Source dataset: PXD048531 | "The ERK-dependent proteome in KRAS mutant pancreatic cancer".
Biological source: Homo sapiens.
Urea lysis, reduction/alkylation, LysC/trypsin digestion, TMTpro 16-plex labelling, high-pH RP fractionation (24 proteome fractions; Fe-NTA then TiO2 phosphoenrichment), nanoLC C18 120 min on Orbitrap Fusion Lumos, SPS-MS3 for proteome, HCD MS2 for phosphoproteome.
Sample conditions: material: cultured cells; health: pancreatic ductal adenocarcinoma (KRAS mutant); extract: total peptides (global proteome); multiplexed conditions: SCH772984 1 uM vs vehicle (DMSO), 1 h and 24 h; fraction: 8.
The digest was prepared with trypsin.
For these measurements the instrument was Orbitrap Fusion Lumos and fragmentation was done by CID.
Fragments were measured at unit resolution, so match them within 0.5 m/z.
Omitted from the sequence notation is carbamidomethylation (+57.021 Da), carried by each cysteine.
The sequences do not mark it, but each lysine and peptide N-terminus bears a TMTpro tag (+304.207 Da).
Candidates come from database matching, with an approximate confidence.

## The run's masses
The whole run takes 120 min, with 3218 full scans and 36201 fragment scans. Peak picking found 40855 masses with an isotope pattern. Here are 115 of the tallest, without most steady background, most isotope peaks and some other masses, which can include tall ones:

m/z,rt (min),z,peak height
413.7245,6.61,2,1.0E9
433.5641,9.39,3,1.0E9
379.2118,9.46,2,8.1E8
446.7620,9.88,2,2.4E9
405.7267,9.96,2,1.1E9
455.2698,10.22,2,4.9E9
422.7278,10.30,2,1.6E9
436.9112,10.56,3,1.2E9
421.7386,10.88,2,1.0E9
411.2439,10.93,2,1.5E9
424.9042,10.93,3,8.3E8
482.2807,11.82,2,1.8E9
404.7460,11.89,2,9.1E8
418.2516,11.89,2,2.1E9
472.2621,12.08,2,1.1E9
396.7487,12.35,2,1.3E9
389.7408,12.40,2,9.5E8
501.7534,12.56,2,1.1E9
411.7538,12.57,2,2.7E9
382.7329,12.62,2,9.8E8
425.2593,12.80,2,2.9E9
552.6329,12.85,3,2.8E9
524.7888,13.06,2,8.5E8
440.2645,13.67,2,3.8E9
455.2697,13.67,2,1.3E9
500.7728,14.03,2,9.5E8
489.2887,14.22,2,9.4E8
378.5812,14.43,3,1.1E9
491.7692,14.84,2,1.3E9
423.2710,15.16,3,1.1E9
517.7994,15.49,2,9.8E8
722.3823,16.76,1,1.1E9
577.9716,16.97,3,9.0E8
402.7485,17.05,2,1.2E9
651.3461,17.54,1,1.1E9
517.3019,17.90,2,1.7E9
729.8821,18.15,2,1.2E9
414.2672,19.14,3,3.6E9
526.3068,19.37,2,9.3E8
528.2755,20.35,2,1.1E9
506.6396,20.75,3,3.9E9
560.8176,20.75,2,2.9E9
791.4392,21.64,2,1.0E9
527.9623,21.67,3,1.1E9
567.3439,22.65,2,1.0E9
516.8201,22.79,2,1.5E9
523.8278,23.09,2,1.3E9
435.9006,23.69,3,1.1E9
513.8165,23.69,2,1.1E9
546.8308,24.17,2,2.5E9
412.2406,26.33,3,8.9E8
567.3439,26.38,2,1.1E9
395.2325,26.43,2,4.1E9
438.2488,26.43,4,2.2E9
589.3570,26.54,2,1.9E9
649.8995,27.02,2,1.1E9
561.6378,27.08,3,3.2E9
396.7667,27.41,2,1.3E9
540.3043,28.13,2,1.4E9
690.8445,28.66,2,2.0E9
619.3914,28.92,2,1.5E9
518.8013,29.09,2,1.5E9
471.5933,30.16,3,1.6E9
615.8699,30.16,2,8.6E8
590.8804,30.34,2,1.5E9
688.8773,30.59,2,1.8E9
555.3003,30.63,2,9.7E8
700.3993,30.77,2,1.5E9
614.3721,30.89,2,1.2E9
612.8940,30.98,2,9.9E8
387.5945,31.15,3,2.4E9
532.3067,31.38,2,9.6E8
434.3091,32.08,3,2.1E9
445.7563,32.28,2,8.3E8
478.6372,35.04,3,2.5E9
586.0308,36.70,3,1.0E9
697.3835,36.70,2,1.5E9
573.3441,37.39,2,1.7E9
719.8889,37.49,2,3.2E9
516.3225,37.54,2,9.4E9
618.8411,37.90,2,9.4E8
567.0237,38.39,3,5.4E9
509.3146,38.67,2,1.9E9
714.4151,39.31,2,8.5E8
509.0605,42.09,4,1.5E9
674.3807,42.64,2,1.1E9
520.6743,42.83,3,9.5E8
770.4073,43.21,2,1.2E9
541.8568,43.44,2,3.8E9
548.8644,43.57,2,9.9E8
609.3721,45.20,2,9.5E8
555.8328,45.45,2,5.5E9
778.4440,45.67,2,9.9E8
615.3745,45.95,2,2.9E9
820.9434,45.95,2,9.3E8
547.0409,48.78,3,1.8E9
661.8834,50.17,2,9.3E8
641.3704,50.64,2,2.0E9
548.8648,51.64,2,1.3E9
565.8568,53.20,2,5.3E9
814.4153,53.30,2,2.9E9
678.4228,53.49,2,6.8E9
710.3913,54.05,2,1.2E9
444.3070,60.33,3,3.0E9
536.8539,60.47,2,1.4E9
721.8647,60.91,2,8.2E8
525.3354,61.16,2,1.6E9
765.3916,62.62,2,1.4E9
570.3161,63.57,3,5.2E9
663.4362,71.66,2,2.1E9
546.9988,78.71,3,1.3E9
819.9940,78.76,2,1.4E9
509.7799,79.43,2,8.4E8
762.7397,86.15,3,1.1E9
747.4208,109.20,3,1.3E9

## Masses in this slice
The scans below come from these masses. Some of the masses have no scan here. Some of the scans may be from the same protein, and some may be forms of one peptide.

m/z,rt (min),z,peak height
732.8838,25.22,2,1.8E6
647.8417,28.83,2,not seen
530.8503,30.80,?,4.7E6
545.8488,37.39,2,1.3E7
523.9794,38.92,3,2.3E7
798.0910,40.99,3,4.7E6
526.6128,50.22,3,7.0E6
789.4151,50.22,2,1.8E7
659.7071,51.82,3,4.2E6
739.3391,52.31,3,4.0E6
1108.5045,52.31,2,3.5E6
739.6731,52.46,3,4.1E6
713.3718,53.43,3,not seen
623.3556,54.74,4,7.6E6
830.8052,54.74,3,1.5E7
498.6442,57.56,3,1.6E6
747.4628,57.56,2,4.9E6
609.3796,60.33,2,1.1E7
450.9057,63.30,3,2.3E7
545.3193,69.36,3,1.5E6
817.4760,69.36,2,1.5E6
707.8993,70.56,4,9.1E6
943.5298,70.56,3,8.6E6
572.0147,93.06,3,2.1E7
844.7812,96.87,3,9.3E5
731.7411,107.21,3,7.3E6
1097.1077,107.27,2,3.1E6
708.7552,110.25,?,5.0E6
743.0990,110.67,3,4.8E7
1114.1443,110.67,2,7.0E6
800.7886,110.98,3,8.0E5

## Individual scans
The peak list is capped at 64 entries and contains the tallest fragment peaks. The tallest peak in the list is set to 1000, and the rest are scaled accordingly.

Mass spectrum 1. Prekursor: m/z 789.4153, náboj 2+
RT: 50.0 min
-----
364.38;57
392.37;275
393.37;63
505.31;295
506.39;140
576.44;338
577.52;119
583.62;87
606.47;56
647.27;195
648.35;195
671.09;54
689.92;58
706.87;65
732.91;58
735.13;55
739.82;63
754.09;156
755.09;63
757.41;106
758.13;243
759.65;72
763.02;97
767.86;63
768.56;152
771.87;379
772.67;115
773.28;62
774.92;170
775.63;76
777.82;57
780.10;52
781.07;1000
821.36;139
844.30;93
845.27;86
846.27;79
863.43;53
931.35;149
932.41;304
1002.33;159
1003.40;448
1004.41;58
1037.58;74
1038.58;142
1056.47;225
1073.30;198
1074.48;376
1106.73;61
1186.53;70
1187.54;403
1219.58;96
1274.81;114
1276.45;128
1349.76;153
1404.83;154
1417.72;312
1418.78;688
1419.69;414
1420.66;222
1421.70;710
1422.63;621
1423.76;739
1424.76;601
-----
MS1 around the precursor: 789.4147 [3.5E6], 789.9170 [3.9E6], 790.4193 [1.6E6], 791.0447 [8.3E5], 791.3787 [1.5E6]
Putative IDs: {"SLAASSSFYGQR": 0.99}
Protein: Mannosyl-oligosaccharide glucosidase (MOGS, Q13724)
Identified fragments: a1+ = 364.38, b1+ = 392.37, b1+ 13C = 393.37, b2+ = 505.31, b3+ = 576.44, b3+ 13C = 577.52, b4+ = 647.27, y6+ = 757.41, b6+ = 821.36, y7+ = 844.30, y8+ = 931.35, y9+ = 1002.33, b8-H2O+ = 1037.58, y10-NH3+ = 1056.47, y10+ = 1073.30, y11+ = 1186.53

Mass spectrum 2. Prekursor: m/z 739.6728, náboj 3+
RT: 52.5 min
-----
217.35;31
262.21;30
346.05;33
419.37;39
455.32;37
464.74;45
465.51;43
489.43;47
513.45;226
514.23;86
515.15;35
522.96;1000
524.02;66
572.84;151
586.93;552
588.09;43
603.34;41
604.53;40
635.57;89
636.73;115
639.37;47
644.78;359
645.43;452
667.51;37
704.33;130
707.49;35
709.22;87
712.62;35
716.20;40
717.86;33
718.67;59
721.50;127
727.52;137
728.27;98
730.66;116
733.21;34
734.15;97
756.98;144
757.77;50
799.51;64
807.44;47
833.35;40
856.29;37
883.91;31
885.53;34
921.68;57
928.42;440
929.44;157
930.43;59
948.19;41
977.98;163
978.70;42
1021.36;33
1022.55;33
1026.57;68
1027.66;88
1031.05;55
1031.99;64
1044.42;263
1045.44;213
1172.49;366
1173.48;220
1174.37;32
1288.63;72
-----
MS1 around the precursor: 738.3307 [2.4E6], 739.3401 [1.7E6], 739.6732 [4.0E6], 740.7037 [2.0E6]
Putative IDs: {"CSSCEPFPDGATNNLSR as its M+1 isotope": 0.99}
Protein: B-cell lymphoma/leukemia 10 (BCL10, O95999)
Identified fragments: y2+ = 262.21, y4+ = 489.43, b6++ = 513.45, y10++ = 522.96, b7++ = 586.93, y5+ = 603.34, b8++ = 635.57, b3+ = 639.37, y12++ = 644.78, y6+ = 704.33, y13++ = 709.22, b10++ = 721.50, b11++ = 756.98, b4+ = 799.51, b12++ = 807.44, b5+ = 928.42, b5+ 13C = 929.44, b15++ = 977.98, y10+ = 1044.42, y10+ 13C = 1045.44, b7+ = 1172.49, b7+ 13C = 1173.48, y12+ = 1288.63

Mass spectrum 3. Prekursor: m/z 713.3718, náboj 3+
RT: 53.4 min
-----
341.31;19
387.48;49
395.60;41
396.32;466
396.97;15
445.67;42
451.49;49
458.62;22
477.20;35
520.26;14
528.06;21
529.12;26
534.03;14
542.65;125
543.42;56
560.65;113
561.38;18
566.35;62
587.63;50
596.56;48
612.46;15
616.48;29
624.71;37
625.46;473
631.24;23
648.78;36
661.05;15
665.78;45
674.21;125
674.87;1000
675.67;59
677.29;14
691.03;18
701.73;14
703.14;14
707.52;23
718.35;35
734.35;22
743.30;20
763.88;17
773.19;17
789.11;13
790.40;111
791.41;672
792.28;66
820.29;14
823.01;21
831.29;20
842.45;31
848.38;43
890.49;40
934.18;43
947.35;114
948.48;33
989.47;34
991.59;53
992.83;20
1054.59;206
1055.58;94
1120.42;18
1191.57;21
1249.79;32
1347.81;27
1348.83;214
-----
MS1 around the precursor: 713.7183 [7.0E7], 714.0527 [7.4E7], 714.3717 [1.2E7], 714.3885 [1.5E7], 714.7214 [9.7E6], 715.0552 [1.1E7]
Putative IDs: {"GDQENVHPDVMLVQPR": 0.90}
Protein: Importin subunit beta-1 (KPNB1, Q14974)
Identified fragments: b2+ = 477.20, y9++ = 528.06, b7++ = 542.65, y10++ = 596.56, b9++ = 648.78, prec-H2O+++ = 707.52, b4+ = 734.35, y6+ = 743.30, y7+ = 842.45, b5+ = 848.38, b14++ = 934.18, b6+ = 947.35, b6+ 13C = 948.48, y9+ = 1054.59, y9+ 13C = 1055.58, y10+ = 1191.57

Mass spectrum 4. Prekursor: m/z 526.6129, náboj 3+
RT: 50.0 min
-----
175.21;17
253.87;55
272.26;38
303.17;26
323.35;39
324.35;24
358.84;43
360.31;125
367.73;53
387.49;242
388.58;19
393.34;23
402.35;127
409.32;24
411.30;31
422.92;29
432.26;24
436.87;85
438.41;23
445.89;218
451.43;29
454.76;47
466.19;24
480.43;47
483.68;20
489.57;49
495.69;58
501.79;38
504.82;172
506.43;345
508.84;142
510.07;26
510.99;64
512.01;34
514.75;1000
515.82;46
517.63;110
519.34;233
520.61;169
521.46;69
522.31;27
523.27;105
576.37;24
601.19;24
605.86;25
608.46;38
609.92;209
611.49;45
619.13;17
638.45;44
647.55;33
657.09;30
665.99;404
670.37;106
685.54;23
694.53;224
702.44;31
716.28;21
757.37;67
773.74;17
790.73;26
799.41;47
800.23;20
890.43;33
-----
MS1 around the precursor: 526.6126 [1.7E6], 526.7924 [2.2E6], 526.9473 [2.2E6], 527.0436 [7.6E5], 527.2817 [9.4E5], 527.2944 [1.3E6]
The same neutral mass as scan 1, in a different charge state and at about the same time. Shared peaks include that scan's b3+, b4+ and y6+.
Putative IDs: {"SLAASSSFYGQR": 0.99}
Protein: Mannosyl-oligosaccharide glucosidase (MOGS, Q13724)
Identified fragments: y1+ = 175.21, y2+ = 303.17, y3+ = 360.31, b6-H2O++ = 402.35, y7++ = 422.92, b7-H2O++ = 445.89, y8++ = 466.19, y9++ = 501.79, b8-H2O++ = 519.34, prec-H2O+++ = 520.61, y4+ = 523.27, b3+ = 576.37, b9++ = 609.92, b4+ = 647.55, y5+ = 670.37, y6+ = 757.37

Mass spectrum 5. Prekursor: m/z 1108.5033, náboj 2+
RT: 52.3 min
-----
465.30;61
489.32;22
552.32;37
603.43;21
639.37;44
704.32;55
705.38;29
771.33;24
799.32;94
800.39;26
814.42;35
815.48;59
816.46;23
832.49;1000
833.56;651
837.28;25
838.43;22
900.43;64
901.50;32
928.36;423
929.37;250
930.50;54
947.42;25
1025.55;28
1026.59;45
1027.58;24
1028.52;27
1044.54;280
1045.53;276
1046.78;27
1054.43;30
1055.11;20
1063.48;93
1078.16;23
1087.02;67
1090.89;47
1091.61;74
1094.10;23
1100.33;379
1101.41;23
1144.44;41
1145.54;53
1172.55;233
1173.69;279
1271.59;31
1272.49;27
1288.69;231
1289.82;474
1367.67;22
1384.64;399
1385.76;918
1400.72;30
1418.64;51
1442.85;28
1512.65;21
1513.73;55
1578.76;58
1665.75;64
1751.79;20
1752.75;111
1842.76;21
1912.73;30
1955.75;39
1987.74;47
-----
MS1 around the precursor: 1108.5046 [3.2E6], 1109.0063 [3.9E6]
Putative IDs: {"CSSCEPFPDGATNNLSR": 0.99}
Protein: B-cell lymphoma/leukemia 10 (BCL10, O95999)
Identified fragments: b1+ = 465.30, y4+ = 489.32, b2+ = 552.32, y5+ = 603.43, b3+ = 639.37, y6+ = 704.32, y6+ 13C = 705.38, a4+ = 771.33, b4+ = 799.32, b4+ 13C = 800.39, y8-H2O+ = 814.42, y8-NH3+ = 815.48, y8-NH3+ 13C = 816.46, y8+ = 832.49, y8+ 13C = 833.56, a5+ = 900.43, b5+ = 928.36, b5+ 13C = 929.37, y9+ = 947.42, b6+ = 1025.55, y10-H2O+ = 1026.59, y10+ = 1044.54, b7+ = 1172.55, y11-H2O+ = 1173.69, y12-NH3+ = 1271.59, y12-NH3+ 13C = 1272.49, y12+ = 1288.69, b9+ = 1384.64, y13-NH3+ = 1400.72, b11+ = 1512.65, y16+ = 1751.79

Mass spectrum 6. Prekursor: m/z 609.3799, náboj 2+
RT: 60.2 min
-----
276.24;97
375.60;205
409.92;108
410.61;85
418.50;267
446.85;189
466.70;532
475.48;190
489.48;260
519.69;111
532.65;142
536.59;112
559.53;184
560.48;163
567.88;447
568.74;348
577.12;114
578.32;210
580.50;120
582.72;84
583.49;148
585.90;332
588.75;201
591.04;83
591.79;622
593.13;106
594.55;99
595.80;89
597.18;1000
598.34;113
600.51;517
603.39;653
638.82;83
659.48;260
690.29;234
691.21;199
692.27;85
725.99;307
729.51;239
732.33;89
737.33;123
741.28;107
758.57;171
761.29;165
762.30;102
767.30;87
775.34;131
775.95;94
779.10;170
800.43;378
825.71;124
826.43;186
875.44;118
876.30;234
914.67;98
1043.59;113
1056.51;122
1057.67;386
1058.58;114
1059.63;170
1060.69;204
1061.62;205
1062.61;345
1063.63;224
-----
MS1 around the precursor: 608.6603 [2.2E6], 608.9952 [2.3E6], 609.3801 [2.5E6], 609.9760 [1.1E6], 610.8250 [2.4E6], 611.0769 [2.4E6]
Putative IDs: {"LAAVVGVER": 0.99}
Protein: U3 small nucleolar RNA-associated protein 25 homolog (UTP25, Q68CQ4)
Identified fragments: b1+ = 418.50, b2+ = 489.48, y5+ = 559.53, prec-H2O++ = 600.51, b4+ = 659.48, y7+ = 729.51, b5+ = 758.57, y8+ = 800.43, b7+ = 914.67, b8+ = 1043.59

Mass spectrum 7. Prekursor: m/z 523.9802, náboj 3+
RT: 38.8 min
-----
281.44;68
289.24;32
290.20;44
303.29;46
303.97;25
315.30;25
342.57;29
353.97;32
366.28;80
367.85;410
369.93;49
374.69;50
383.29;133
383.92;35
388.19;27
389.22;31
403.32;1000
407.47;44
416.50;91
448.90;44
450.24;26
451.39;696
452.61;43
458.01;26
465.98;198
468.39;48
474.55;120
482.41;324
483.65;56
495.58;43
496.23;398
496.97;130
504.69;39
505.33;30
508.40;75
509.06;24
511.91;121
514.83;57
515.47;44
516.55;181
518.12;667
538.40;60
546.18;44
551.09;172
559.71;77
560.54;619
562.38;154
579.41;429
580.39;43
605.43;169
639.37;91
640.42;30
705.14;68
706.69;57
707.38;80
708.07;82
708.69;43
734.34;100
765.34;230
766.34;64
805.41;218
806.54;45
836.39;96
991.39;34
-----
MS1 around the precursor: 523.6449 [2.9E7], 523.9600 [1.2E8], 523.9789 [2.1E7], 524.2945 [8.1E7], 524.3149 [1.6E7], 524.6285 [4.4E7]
Putative IDs: {"M[+15.9949]QLLGQQK": 0.99}
Protein: 5-phosphohydroxy-L-lysine phospho-lyase (PHYKPL, Q8IUZ5)
Identified fragments: y1+ = 451.39, b6++ or y6++ = 496.23, prec-H2O+++ = 518.12, b7++ = 560.54, y2-NH3+ or b2-H2O+ = 562.38, y2+ = 579.41, y3+ = 707.38

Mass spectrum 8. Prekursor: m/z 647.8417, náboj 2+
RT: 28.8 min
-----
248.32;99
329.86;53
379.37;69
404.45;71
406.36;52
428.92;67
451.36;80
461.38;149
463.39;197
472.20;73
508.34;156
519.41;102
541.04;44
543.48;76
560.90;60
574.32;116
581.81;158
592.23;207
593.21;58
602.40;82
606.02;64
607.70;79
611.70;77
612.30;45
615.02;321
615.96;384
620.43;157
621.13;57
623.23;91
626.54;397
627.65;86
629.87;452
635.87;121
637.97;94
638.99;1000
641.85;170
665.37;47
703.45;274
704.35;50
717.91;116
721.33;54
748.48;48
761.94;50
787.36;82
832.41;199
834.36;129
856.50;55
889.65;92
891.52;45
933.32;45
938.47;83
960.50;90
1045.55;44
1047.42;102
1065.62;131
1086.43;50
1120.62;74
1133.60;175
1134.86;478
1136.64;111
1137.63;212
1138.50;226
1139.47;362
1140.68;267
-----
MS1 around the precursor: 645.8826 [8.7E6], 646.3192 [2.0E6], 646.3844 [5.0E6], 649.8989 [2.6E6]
Putative IDs: {"GVLEEQCR": 0.99}
Protein: Probable inactive tRNA-specific adenosine deaminase-like protein 3 (ADAT3, Q96EY9)
Identified fragments: b2+ = 461.38, b3+ = 574.32, y4+ = 592.23, y4+ 13C = 593.21, prec-H2O++ = 638.99, b4+ = 703.45, y5+ = 721.33, b5+ = 832.41, y6+ = 834.36, y7+ = 933.32, b6+ = 960.50, b7+ = 1120.62

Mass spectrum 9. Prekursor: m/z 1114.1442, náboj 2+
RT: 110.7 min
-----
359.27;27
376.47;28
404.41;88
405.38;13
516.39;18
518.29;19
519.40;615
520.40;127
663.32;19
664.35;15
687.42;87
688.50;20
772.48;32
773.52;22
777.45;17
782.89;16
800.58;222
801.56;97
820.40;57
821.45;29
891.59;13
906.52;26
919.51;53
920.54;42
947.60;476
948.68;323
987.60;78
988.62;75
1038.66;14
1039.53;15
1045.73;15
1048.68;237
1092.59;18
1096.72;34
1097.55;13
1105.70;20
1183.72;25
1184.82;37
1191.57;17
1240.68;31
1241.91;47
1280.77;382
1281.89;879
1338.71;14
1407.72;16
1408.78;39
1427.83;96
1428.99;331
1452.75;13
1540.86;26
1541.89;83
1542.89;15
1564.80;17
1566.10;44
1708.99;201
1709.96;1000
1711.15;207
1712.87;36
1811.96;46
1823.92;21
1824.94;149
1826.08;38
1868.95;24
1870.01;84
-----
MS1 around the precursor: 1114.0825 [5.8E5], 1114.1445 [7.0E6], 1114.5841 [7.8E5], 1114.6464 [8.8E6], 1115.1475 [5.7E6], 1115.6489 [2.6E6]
Putative IDs: {"VDPALFPPVPLFTAVPSR": 0.99}
Protein: Mannosyl-oligosaccharide glucosidase (MOGS, Q13724)
Identified fragments: y3+ = 359.27, a1+ = 376.47, b1+ = 404.41, b1+ 13C = 405.38, b2+ = 519.40, b2+ 13C = 520.40, b4+ = 687.42, b4+ 13C = 688.50, a5+ = 772.48, y7+ = 777.45, b5+ = 800.58, b5+ 13C = 801.56, a6+ = 919.51, b6+ = 947.60, b6+ 13C = 948.68, y9+ = 987.60, y11+ = 1183.72, b9+ = 1240.68, y12+ = 1280.77, y13+ = 1427.83, y14+ = 1540.86, y16+ = 1708.99, y17+ = 1823.92

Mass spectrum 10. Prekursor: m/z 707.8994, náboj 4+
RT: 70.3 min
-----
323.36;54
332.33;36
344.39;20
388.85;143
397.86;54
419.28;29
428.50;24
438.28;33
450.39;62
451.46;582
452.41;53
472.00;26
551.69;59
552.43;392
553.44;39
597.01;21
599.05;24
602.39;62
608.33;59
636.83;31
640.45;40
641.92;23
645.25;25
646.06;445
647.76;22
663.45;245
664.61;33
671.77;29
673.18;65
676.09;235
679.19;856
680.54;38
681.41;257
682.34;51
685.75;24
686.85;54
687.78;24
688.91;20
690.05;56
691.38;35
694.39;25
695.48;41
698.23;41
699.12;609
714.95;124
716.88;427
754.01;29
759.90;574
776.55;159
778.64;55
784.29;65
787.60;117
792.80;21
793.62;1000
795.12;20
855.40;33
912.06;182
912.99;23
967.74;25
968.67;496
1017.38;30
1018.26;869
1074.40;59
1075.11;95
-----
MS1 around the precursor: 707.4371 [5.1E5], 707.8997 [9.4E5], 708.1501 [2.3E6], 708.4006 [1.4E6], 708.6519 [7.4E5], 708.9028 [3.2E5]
Putative IDs: {"NPPNQSSNERPPSLLVIETK": 0.99}
Protein: U2 snRNP-associated SURP motif-containing protein (U2SURP, O15042)
Identified fragments: b1+ = 419.28, y1+ = 451.46, y1+ 13C = 452.41, y2+ = 552.43, y2+ 13C = 553.44, y3-H2O+ = 663.45, y3-H2O+ 13C = 664.61, y3+ = 681.41, y3+ 13C = 682.34, b10++ = 714.95, y4-H2O+ = 776.55, b14++ = 912.06, b15++ = 968.67, b16++ = 1018.26

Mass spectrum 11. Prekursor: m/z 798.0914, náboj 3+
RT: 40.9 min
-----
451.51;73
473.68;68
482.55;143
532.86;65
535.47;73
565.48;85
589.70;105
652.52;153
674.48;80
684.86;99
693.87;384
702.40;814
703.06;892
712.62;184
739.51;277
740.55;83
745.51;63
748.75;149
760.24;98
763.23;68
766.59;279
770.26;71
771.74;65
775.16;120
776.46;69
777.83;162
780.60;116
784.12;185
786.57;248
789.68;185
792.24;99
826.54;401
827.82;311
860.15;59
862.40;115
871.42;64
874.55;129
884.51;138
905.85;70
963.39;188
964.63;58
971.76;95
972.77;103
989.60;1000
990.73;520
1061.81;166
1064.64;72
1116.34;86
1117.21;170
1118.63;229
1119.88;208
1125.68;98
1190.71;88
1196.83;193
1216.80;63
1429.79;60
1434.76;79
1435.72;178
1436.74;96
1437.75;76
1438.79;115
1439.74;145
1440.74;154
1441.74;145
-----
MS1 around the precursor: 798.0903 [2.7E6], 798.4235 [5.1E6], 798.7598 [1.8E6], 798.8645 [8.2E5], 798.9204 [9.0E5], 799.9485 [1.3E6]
Putative IDs: {"QQIAEDPELTHSSSNK": 0.99}
Protein: Ras-related protein Rab-23 (RAB23, Q9ULC3)
Identified fragments: y1+ = 451.51, y6++ = 482.55, y7++ = 532.86, y2+ = 565.48, y8++ = 589.70, y3+ = 652.52, b3+ = 674.48, y10++ = 702.40, y4+ = 739.51, y4+ 13C = 740.55, b4+ = 745.51, y11++ = 760.24, b11-H2O++ = 775.16, b11++ = 784.12, prec-H2O+++ = 792.24, y5+ = 826.54, b12++ = 827.82, y13++ = 860.15, b5+ = 874.55, b15++ or y15-H2O++ = 971.76, b6+ = 989.60, b6+ 13C = 990.73, y7+ = 1064.64, b10+ = 1429.79

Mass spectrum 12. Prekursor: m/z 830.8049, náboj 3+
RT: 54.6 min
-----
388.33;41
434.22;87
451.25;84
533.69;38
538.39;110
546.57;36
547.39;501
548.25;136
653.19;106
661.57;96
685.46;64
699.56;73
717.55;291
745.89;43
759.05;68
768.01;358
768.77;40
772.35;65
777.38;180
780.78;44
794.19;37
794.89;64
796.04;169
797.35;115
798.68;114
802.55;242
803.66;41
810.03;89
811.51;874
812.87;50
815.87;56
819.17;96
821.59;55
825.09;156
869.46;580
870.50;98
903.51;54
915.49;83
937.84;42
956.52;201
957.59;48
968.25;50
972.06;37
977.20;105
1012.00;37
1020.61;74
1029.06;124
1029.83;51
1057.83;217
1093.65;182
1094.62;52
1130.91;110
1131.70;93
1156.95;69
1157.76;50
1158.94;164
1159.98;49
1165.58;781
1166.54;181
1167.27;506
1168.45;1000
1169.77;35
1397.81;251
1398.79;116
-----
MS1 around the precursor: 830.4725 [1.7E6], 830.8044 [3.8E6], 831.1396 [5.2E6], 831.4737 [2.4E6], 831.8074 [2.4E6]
Putative IDs: {"ENIKPNETSPSFSK": 0.99}
Protein: Ataxin-2 (ATXN2, Q99700)
Identified fragments: b1+ = 434.22, y1+ = 451.25, y2+ = 538.39, b4++ = 547.39, b6++ = 653.19, y3+ = 685.46, y10++ = 699.56, b7++ = 717.55, b8-H2O++ = 759.05, b8++ = 768.01, y4+ = 772.35, b9-H2O++ = 802.55, b9++ = 811.51, prec-H2O+++ = 825.09, y5+ = 869.46, y5+ 13C = 870.50, b11++ = 903.51, y11++ = 915.49, y6+ = 956.52, y6+ 13C = 957.59, y12++ = 972.06, b12++ = 977.20, y13++ = 1029.06, b4+ = 1093.65, b4+ 13C = 1094.62, y10+ = 1397.81, y10+ 13C = 1398.79

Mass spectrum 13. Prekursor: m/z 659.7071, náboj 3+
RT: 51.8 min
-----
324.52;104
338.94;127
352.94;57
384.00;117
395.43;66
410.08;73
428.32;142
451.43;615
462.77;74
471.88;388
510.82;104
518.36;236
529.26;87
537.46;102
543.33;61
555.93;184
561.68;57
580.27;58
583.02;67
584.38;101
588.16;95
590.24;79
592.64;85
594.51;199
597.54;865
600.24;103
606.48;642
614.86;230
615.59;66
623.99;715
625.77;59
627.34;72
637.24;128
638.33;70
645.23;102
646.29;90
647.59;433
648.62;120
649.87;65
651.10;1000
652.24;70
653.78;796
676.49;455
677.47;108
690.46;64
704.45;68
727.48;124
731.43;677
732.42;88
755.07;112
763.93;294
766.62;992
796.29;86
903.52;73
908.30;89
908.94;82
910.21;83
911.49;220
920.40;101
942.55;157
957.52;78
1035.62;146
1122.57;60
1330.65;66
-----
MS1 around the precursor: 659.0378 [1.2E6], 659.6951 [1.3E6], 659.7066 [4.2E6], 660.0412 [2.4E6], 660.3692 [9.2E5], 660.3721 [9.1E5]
Putative IDs: {"LGDHQSPATPAFK": 0.99}
Protein: Gem-associated protein 5 (GEMIN5, Q8TEQ6)
Identified fragments: y4++ = 384.00, b5++ = 428.32, y1+ = 451.43, b6-H2O++ = 462.77, b6++ = 471.88, y7++ = 518.36, b8++ = 555.93, b9-H2O++ = 597.54, b9++ = 606.48, prec-H2O+++ = 653.78, b11++ = 690.46, b4+ = 727.48, b12-H2O++ = 755.07, b12++ = 763.93, y4+ = 766.62, b6+ = 942.55, y7+ = 1035.62, y8+ = 1122.57

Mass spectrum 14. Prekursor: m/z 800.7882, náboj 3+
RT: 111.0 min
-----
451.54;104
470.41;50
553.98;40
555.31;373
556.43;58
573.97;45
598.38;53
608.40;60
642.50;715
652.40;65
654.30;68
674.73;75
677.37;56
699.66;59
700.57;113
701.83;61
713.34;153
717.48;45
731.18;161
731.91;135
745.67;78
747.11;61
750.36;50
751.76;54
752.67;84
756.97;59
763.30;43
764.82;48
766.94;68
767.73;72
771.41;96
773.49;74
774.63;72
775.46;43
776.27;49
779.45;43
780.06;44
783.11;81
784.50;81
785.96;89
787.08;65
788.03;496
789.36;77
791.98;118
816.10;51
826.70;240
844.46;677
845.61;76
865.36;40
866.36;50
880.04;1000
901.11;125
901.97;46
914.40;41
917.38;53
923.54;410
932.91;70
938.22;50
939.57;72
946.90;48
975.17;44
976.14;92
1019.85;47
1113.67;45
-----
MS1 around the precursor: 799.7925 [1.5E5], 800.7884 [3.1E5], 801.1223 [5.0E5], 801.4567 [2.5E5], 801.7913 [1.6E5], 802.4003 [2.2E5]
Putative IDs: {"LYAPFYSSDILIASPLGLR": 0.90}
Protein: U3 small nucleolar RNA-associated protein 25 homolog (UTP25, Q68CQ4)
Identified fragments: y9++ = 470.41, y5+ = 555.31, y5+ 13C = 556.43, y6+ = 642.50, b3+ = 652.40, y7+ = 713.34, b11++ = 788.03, y15++ or y8+ = 826.70, b12++ = 844.46, b13++ = 880.04, b14++ = 923.54, y9+ = 939.57

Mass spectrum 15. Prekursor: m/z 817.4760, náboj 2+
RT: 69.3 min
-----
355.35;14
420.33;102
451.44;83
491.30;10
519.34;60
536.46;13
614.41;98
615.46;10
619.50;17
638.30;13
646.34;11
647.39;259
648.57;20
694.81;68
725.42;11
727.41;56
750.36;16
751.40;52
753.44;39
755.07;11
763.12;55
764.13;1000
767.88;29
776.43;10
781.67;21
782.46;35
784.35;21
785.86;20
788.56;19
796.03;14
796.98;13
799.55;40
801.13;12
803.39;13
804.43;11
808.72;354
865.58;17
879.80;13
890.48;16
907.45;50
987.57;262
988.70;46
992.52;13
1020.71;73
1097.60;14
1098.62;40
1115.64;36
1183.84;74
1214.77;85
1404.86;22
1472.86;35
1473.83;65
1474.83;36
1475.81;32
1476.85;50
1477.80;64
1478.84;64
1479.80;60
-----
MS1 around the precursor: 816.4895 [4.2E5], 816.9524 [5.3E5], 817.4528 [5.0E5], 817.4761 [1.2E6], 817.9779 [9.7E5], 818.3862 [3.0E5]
Putative IDs: {"DVQPYLYK": 0.99}
Protein: Autophagy-related protein 101 (ATG101, Q9BSB4)
Identified fragments: b1+ = 420.33, y1+ = 451.44, b2+ = 519.34, y2+ = 614.41, y2+ 13C = 615.46, b3+ = 647.39, b3+ 13C = 648.57, prec-H2O++ = 808.72, b5+ = 907.45, y5+ = 987.57, y5+ 13C = 988.70, b6+ = 1020.71, y6-NH3+ = 1098.62, y6+ = 1115.64, b7+ = 1183.84, y7+ = 1214.77

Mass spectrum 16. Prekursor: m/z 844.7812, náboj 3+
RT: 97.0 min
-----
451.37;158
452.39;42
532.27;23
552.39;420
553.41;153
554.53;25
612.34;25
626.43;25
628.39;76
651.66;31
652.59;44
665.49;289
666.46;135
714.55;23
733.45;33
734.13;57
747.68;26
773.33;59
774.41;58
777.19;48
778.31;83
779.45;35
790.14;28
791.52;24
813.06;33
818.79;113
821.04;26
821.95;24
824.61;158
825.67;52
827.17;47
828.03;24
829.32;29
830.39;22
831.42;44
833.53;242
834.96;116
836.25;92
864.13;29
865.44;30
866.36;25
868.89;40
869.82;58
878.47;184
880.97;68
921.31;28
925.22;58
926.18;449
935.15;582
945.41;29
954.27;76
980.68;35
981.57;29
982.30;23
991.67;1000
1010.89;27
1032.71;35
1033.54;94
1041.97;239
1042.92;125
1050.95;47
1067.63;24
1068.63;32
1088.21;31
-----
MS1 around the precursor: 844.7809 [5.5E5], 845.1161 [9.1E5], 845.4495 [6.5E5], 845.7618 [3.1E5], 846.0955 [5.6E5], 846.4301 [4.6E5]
Putative IDs: {"AHIFPMADDYSDSLITK": 0.99}
Protein: 5-aminolevulinate synthase, non-specific, mitochondrial (ALAS1, P13196)
Identified fragments: y1+ = 451.37, y1+ 13C = 452.39, y2+ = 552.39, y2+ 13C = 553.41, b3+ = 626.43, y3+ = 665.49, y3+ 13C = 666.46, b10++ = 733.45, y6+ = 980.68, b16++ = 1041.97, y7+ = 1067.63

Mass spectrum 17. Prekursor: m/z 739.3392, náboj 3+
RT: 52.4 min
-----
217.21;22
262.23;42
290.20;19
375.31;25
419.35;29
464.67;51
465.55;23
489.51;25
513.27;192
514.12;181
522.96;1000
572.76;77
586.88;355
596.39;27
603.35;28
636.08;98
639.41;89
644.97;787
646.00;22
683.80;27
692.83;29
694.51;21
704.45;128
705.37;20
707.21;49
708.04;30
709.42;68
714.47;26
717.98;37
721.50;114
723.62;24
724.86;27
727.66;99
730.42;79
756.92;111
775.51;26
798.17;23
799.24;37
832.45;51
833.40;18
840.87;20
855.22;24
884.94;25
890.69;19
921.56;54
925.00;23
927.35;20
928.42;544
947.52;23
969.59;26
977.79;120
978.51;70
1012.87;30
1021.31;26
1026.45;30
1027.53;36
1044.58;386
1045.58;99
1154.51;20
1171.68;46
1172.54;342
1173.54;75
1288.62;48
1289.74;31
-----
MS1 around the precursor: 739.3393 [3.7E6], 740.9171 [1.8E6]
The same neutral mass as scan 5, in a different charge state and at about the same time. The peaks in common include that scan's b5+, b7+, y5+, y6+, y8+, y9+, y10+ and y12+.
Putative IDs: {"CSSCEPFPDGATNNLSR": 0.99}
Protein: B-cell lymphoma/leukemia 10 (BCL10, O95999)
Identified fragments: y2+ = 262.23, y3+ = 375.31, b6++ = 513.27, y10++ = 522.96, b7++ = 586.88, y11++ = 596.39, y5+ = 603.35, y12-H2O++ = 636.08, b3+ = 639.41, y12++ = 644.97, b9-H2O++ = 683.80, b9++ = 692.83, y6+ = 704.45, y6+ 13C = 705.37, y13++ = 709.42, b10++ = 721.50, b11++ = 756.92, y7+ = 775.51, y8+ = 832.45, y8+ 13C = 833.40, b14++ = 921.56, b5+ = 928.42, y9+ = 947.52, b15++ = 977.79, y10-NH3+ = 1027.53, y10+ = 1044.58, y10+ 13C = 1045.58, b7-H2O+ = 1154.51, b7+ = 1172.54, b7+ 13C = 1173.54, y12+ = 1288.62, y12+ 13C = 1289.74

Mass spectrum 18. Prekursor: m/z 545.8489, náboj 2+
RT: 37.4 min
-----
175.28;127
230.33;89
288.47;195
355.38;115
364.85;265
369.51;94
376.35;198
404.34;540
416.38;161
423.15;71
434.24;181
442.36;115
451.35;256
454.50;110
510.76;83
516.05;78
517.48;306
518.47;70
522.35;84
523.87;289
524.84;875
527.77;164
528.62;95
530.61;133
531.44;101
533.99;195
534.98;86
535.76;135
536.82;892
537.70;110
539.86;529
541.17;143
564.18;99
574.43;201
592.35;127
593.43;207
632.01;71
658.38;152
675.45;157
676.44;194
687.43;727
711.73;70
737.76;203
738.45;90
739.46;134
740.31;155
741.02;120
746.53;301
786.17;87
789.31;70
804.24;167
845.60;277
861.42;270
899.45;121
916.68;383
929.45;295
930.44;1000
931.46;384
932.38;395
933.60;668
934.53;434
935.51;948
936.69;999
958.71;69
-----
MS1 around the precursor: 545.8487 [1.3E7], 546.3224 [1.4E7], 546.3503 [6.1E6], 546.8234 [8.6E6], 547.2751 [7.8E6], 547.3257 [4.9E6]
Putative IDs: {"VIGTAVAR": 0.99}
Protein: Guanine nucleotide exchange factor VAV2 (VAV2, P52735)
Identified fragments: y1+ = 175.28, a1+ = 376.35, b1+ = 404.34, y4+ = 416.38, b2+ or y5+ = 517.48, prec-H2O++ = 536.82, y6+ or b3+ = 574.43, b4+ = 675.45, y7+ = 687.43, b5+ = 746.53, b6+ = 845.60, b7+ = 916.68

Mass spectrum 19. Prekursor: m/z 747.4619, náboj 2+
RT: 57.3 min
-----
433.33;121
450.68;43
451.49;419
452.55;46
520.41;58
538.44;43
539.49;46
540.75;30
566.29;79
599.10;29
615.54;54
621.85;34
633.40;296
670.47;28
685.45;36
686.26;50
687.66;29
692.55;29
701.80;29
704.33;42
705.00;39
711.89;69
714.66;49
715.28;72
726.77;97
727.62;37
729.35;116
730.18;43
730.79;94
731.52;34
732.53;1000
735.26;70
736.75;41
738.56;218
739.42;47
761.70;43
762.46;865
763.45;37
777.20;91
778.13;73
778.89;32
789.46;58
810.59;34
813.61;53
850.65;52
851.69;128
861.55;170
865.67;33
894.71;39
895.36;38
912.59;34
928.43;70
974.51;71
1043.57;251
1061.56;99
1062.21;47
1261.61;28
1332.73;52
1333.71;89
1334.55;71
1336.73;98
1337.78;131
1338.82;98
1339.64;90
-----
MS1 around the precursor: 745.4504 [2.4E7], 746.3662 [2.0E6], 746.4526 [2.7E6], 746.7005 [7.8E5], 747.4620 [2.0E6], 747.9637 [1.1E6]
Putative IDs: {"QSLVPVDK": 0.99}
Protein: FAST kinase domain-containing protein 2, mitochondrial (FASTKD2, Q9NYY8)
Identified fragments: b1+ = 433.33, y1+ = 451.49, y1+ 13C = 452.55, b2+ = 520.41, y2+ = 566.29, b3+ = 633.40, b4+ = 732.53, prec-H2O++ = 738.56, y4+ = 762.46, y4+ 13C = 763.45, y5+ = 861.55, b6+ = 928.43, y6+ = 974.51, b7+ = 1043.57, y7+ = 1061.56

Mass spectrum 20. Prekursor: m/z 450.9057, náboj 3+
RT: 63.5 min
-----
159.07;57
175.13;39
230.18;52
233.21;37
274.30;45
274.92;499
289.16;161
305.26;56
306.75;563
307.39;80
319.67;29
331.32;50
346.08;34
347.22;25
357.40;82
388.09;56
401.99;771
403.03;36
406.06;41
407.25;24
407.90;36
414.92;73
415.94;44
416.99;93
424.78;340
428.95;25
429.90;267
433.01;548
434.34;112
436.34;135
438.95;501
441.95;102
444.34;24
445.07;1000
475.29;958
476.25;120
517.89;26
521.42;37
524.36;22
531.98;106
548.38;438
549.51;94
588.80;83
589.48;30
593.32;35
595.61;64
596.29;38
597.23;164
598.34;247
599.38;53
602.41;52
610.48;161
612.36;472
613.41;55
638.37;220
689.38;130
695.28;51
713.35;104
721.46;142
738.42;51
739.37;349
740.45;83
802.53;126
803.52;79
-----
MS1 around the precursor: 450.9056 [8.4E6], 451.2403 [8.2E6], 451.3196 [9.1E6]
Putative IDs: {"FWTHWNR": 0.99}
Protein: Splicing factor 3A subunit 2 (SF3A2, Q15428)
Identified fragments: immonium W = 159.07, y1+ = 175.13, y2+ = 289.16, y4++ = 306.75, y5++ = 357.40, b4-H2O++ = 429.90, b4++ = 438.95, prec-H2O+++ = 445.07, y3+ = 475.29, y3+ 13C = 476.25, b5++ = 531.98, b6++ = 588.80, y4+ = 612.36, y4+ 13C = 613.41, b2+ = 638.37, y5+ = 713.35, b3-H2O+ = 721.46, b3+ = 739.37, b3+ 13C = 740.45

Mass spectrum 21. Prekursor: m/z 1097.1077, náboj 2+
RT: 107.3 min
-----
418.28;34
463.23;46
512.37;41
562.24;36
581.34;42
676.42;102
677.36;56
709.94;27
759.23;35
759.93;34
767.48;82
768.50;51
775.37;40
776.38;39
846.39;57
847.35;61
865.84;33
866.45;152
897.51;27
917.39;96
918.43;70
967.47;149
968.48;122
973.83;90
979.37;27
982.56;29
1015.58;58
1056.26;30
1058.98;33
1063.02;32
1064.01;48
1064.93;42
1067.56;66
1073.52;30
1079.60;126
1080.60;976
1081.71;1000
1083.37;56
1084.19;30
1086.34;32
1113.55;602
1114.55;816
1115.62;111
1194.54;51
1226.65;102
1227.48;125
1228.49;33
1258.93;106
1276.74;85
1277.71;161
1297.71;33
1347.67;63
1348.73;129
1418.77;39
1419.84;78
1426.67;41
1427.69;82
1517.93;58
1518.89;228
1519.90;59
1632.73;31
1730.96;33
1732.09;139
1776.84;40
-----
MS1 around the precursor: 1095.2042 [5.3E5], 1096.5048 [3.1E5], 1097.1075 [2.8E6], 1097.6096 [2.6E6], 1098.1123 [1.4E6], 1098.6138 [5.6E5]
Putative IDs: {"IYSVEALPVAAVNVQSTQ": 0.99}
Protein: FAST kinase domain-containing protein 2, mitochondrial (FASTKD2, Q9NYY8)
Identified fragments: b1+ = 418.28, y4+ = 463.23, y5+ = 562.24, b2+ = 581.34, y6+ = 676.42, y6+ 13C = 677.36, b4+ = 767.48, b4+ 13C = 768.50, y7+ = 775.37, y8+ = 846.39, y9+ = 917.39, y9+ 13C = 918.43, b6+ = 967.47, b7+ = 1080.60, y11+ = 1113.55, y12+ = 1226.65, b9+ = 1276.74, y13+ = 1297.71, b10+ = 1347.67, b11+ = 1418.77, y14+ = 1426.67, b12+ = 1517.93, b14+ = 1730.96

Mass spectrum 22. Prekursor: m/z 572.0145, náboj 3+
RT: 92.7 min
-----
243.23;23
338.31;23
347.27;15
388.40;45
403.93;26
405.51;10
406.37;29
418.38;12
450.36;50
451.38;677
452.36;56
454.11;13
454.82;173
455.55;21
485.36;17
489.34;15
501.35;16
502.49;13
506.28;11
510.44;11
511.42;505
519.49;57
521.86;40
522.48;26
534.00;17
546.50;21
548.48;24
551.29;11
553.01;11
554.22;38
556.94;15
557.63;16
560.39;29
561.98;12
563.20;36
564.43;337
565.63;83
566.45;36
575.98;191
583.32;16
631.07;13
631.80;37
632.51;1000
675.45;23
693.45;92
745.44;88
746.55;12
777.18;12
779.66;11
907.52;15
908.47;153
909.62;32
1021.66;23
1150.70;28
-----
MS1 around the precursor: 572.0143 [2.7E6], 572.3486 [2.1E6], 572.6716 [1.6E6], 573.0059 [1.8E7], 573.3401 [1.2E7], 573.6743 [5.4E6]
Putative IDs: {"M[+15.9949]ELITILEK": 0.65, "M[+15.9949]ELITIELK": 0.25}
The order of two neighbouring residues is in doubt.
Protein: Importin subunit beta-1 (KPNB1, Q14974), if the peptide is right
Identified fragments (best match): y4++ = 403.93, y1+ = 451.38, y8++ = 631.80, y3-H2O+ = 675.45, y3+ = 693.45, b5+ = 908.47, b5+ 13C = 909.62, b6+ = 1021.66

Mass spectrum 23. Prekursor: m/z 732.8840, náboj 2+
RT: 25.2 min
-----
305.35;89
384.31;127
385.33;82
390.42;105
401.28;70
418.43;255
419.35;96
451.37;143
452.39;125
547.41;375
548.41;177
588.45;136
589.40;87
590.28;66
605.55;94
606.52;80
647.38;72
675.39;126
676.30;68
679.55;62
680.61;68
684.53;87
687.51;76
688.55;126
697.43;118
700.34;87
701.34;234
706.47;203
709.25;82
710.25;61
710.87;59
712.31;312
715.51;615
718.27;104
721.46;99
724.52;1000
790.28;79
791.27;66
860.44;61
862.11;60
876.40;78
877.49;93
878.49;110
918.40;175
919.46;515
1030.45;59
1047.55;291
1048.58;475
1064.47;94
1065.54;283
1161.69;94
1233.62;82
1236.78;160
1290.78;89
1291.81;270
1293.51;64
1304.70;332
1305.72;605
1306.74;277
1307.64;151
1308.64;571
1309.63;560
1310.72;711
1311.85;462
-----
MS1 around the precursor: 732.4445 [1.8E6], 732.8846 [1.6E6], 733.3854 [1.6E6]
Putative IDs: {"LEGAGSSSAPER": 0.99}
Protein: SCAN domain-containing protein 1 (SCAND1, P57086)
Identified fragments: y3-NH3+ = 384.31, a1+ = 390.42, y3+ = 401.28, b1+ = 418.43, b1+ 13C = 419.35, b2+ = 547.41, b2+ 13C = 548.41, a4+ = 647.38, b4+ = 675.39, b4+ 13C = 676.30, y8+ = 790.28, y10+ = 918.40, y11-NH3+ = 1030.45, y11+ = 1047.55, b9+ = 1064.47, b10+ = 1161.69, b11+ = 1290.78

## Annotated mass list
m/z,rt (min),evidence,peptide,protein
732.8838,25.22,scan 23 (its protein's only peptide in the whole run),LEGAGSSSAPER,SCAND1 (rests on one peptide)
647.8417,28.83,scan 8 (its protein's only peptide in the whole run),GVLEEQCR,ADAT3 (rests on one peptide)
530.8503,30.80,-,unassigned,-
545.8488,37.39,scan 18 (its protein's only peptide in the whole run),VIGTAVAR,VAV2 (rests on one peptide)
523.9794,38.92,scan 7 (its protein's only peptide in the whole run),M[+15.9949]QLLGQQK,PHYKPL (rests on one peptide)
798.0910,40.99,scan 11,QQIAEDPELTHSSSNK,RAB23
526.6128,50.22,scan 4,SLAASSSFYGQR,MOGS
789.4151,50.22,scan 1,SLAASSSFYGQR,MOGS
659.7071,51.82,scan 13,LGDHQSPATPAFK,GEMIN5
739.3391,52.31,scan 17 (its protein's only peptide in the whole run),CSSCEPFPDGATNNLSR,BCL10 (rests on one peptide)
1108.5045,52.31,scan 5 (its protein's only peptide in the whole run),CSSCEPFPDGATNNLSR,BCL10 (rests on one peptide)
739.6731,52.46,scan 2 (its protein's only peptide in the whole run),CSSCEPFPDGATNNLSR as its M+1 isotope,BCL10 (rests on one peptide)
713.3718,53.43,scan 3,GDQENVHPDVMLVQPR,KPNB1
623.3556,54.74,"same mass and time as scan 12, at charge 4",ENIKPNETSPSFSK,ATXN2
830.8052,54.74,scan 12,ENIKPNETSPSFSK,ATXN2
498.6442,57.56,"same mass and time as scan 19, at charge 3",QSLVPVDK,FASTKD2
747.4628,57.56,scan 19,QSLVPVDK,FASTKD2
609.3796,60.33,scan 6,LAAVVGVER,UTP25
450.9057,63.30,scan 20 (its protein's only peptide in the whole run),FWTHWNR,SF3A2 (rests on one peptide)
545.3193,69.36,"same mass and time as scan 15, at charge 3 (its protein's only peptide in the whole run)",DVQPYLYK,ATG101 (rests on one peptide)
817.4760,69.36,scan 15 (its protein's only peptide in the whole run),DVQPYLYK,ATG101 (rests on one peptide)
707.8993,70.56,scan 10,NPPNQSSNERPPSLLVIETK,U2SURP
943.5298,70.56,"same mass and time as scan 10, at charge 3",NPPNQSSNERPPSLLVIETK,U2SURP
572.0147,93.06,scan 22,M[+15.9949]ELITILEK (uncertain),"KPNB1, if the peptide is right"
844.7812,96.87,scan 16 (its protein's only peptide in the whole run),AHIFPMADDYSDSLITK,ALAS1 (rests on one peptide)
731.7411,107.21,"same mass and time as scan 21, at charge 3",IYSVEALPVAAVNVQSTQ,FASTKD2
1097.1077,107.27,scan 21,IYSVEALPVAAVNVQSTQ,FASTKD2
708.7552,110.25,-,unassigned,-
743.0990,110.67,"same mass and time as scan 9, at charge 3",VDPALFPPVPLFTAVPSR,MOGS
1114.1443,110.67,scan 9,VDPALFPPVPLFTAVPSR,MOGS
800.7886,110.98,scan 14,LYAPFYSSDILIASPLGLR,UTP25

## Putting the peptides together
- Scans 1, 4 and 9: 2 peptides of Mannosyl-oligosaccharide glucosidase (MOGS, Q13724). These scans cover residues 424-441 and 730-741 of its 837 residues.
- Scans 6 and 14: 2 peptides of U3 small nucleolar RNA-associated protein 25 homolog (UTP25, Q68CQ4). These scans cover residues 438-456 and 729-737 of its 756 residues.
- Scans 19 and 21: 2 peptides of FAST kinase domain-containing protein 2, mitochondrial (FASTKD2, Q9NYY8). These scans cover residues 118-125 and 693-710 of its 710 residues.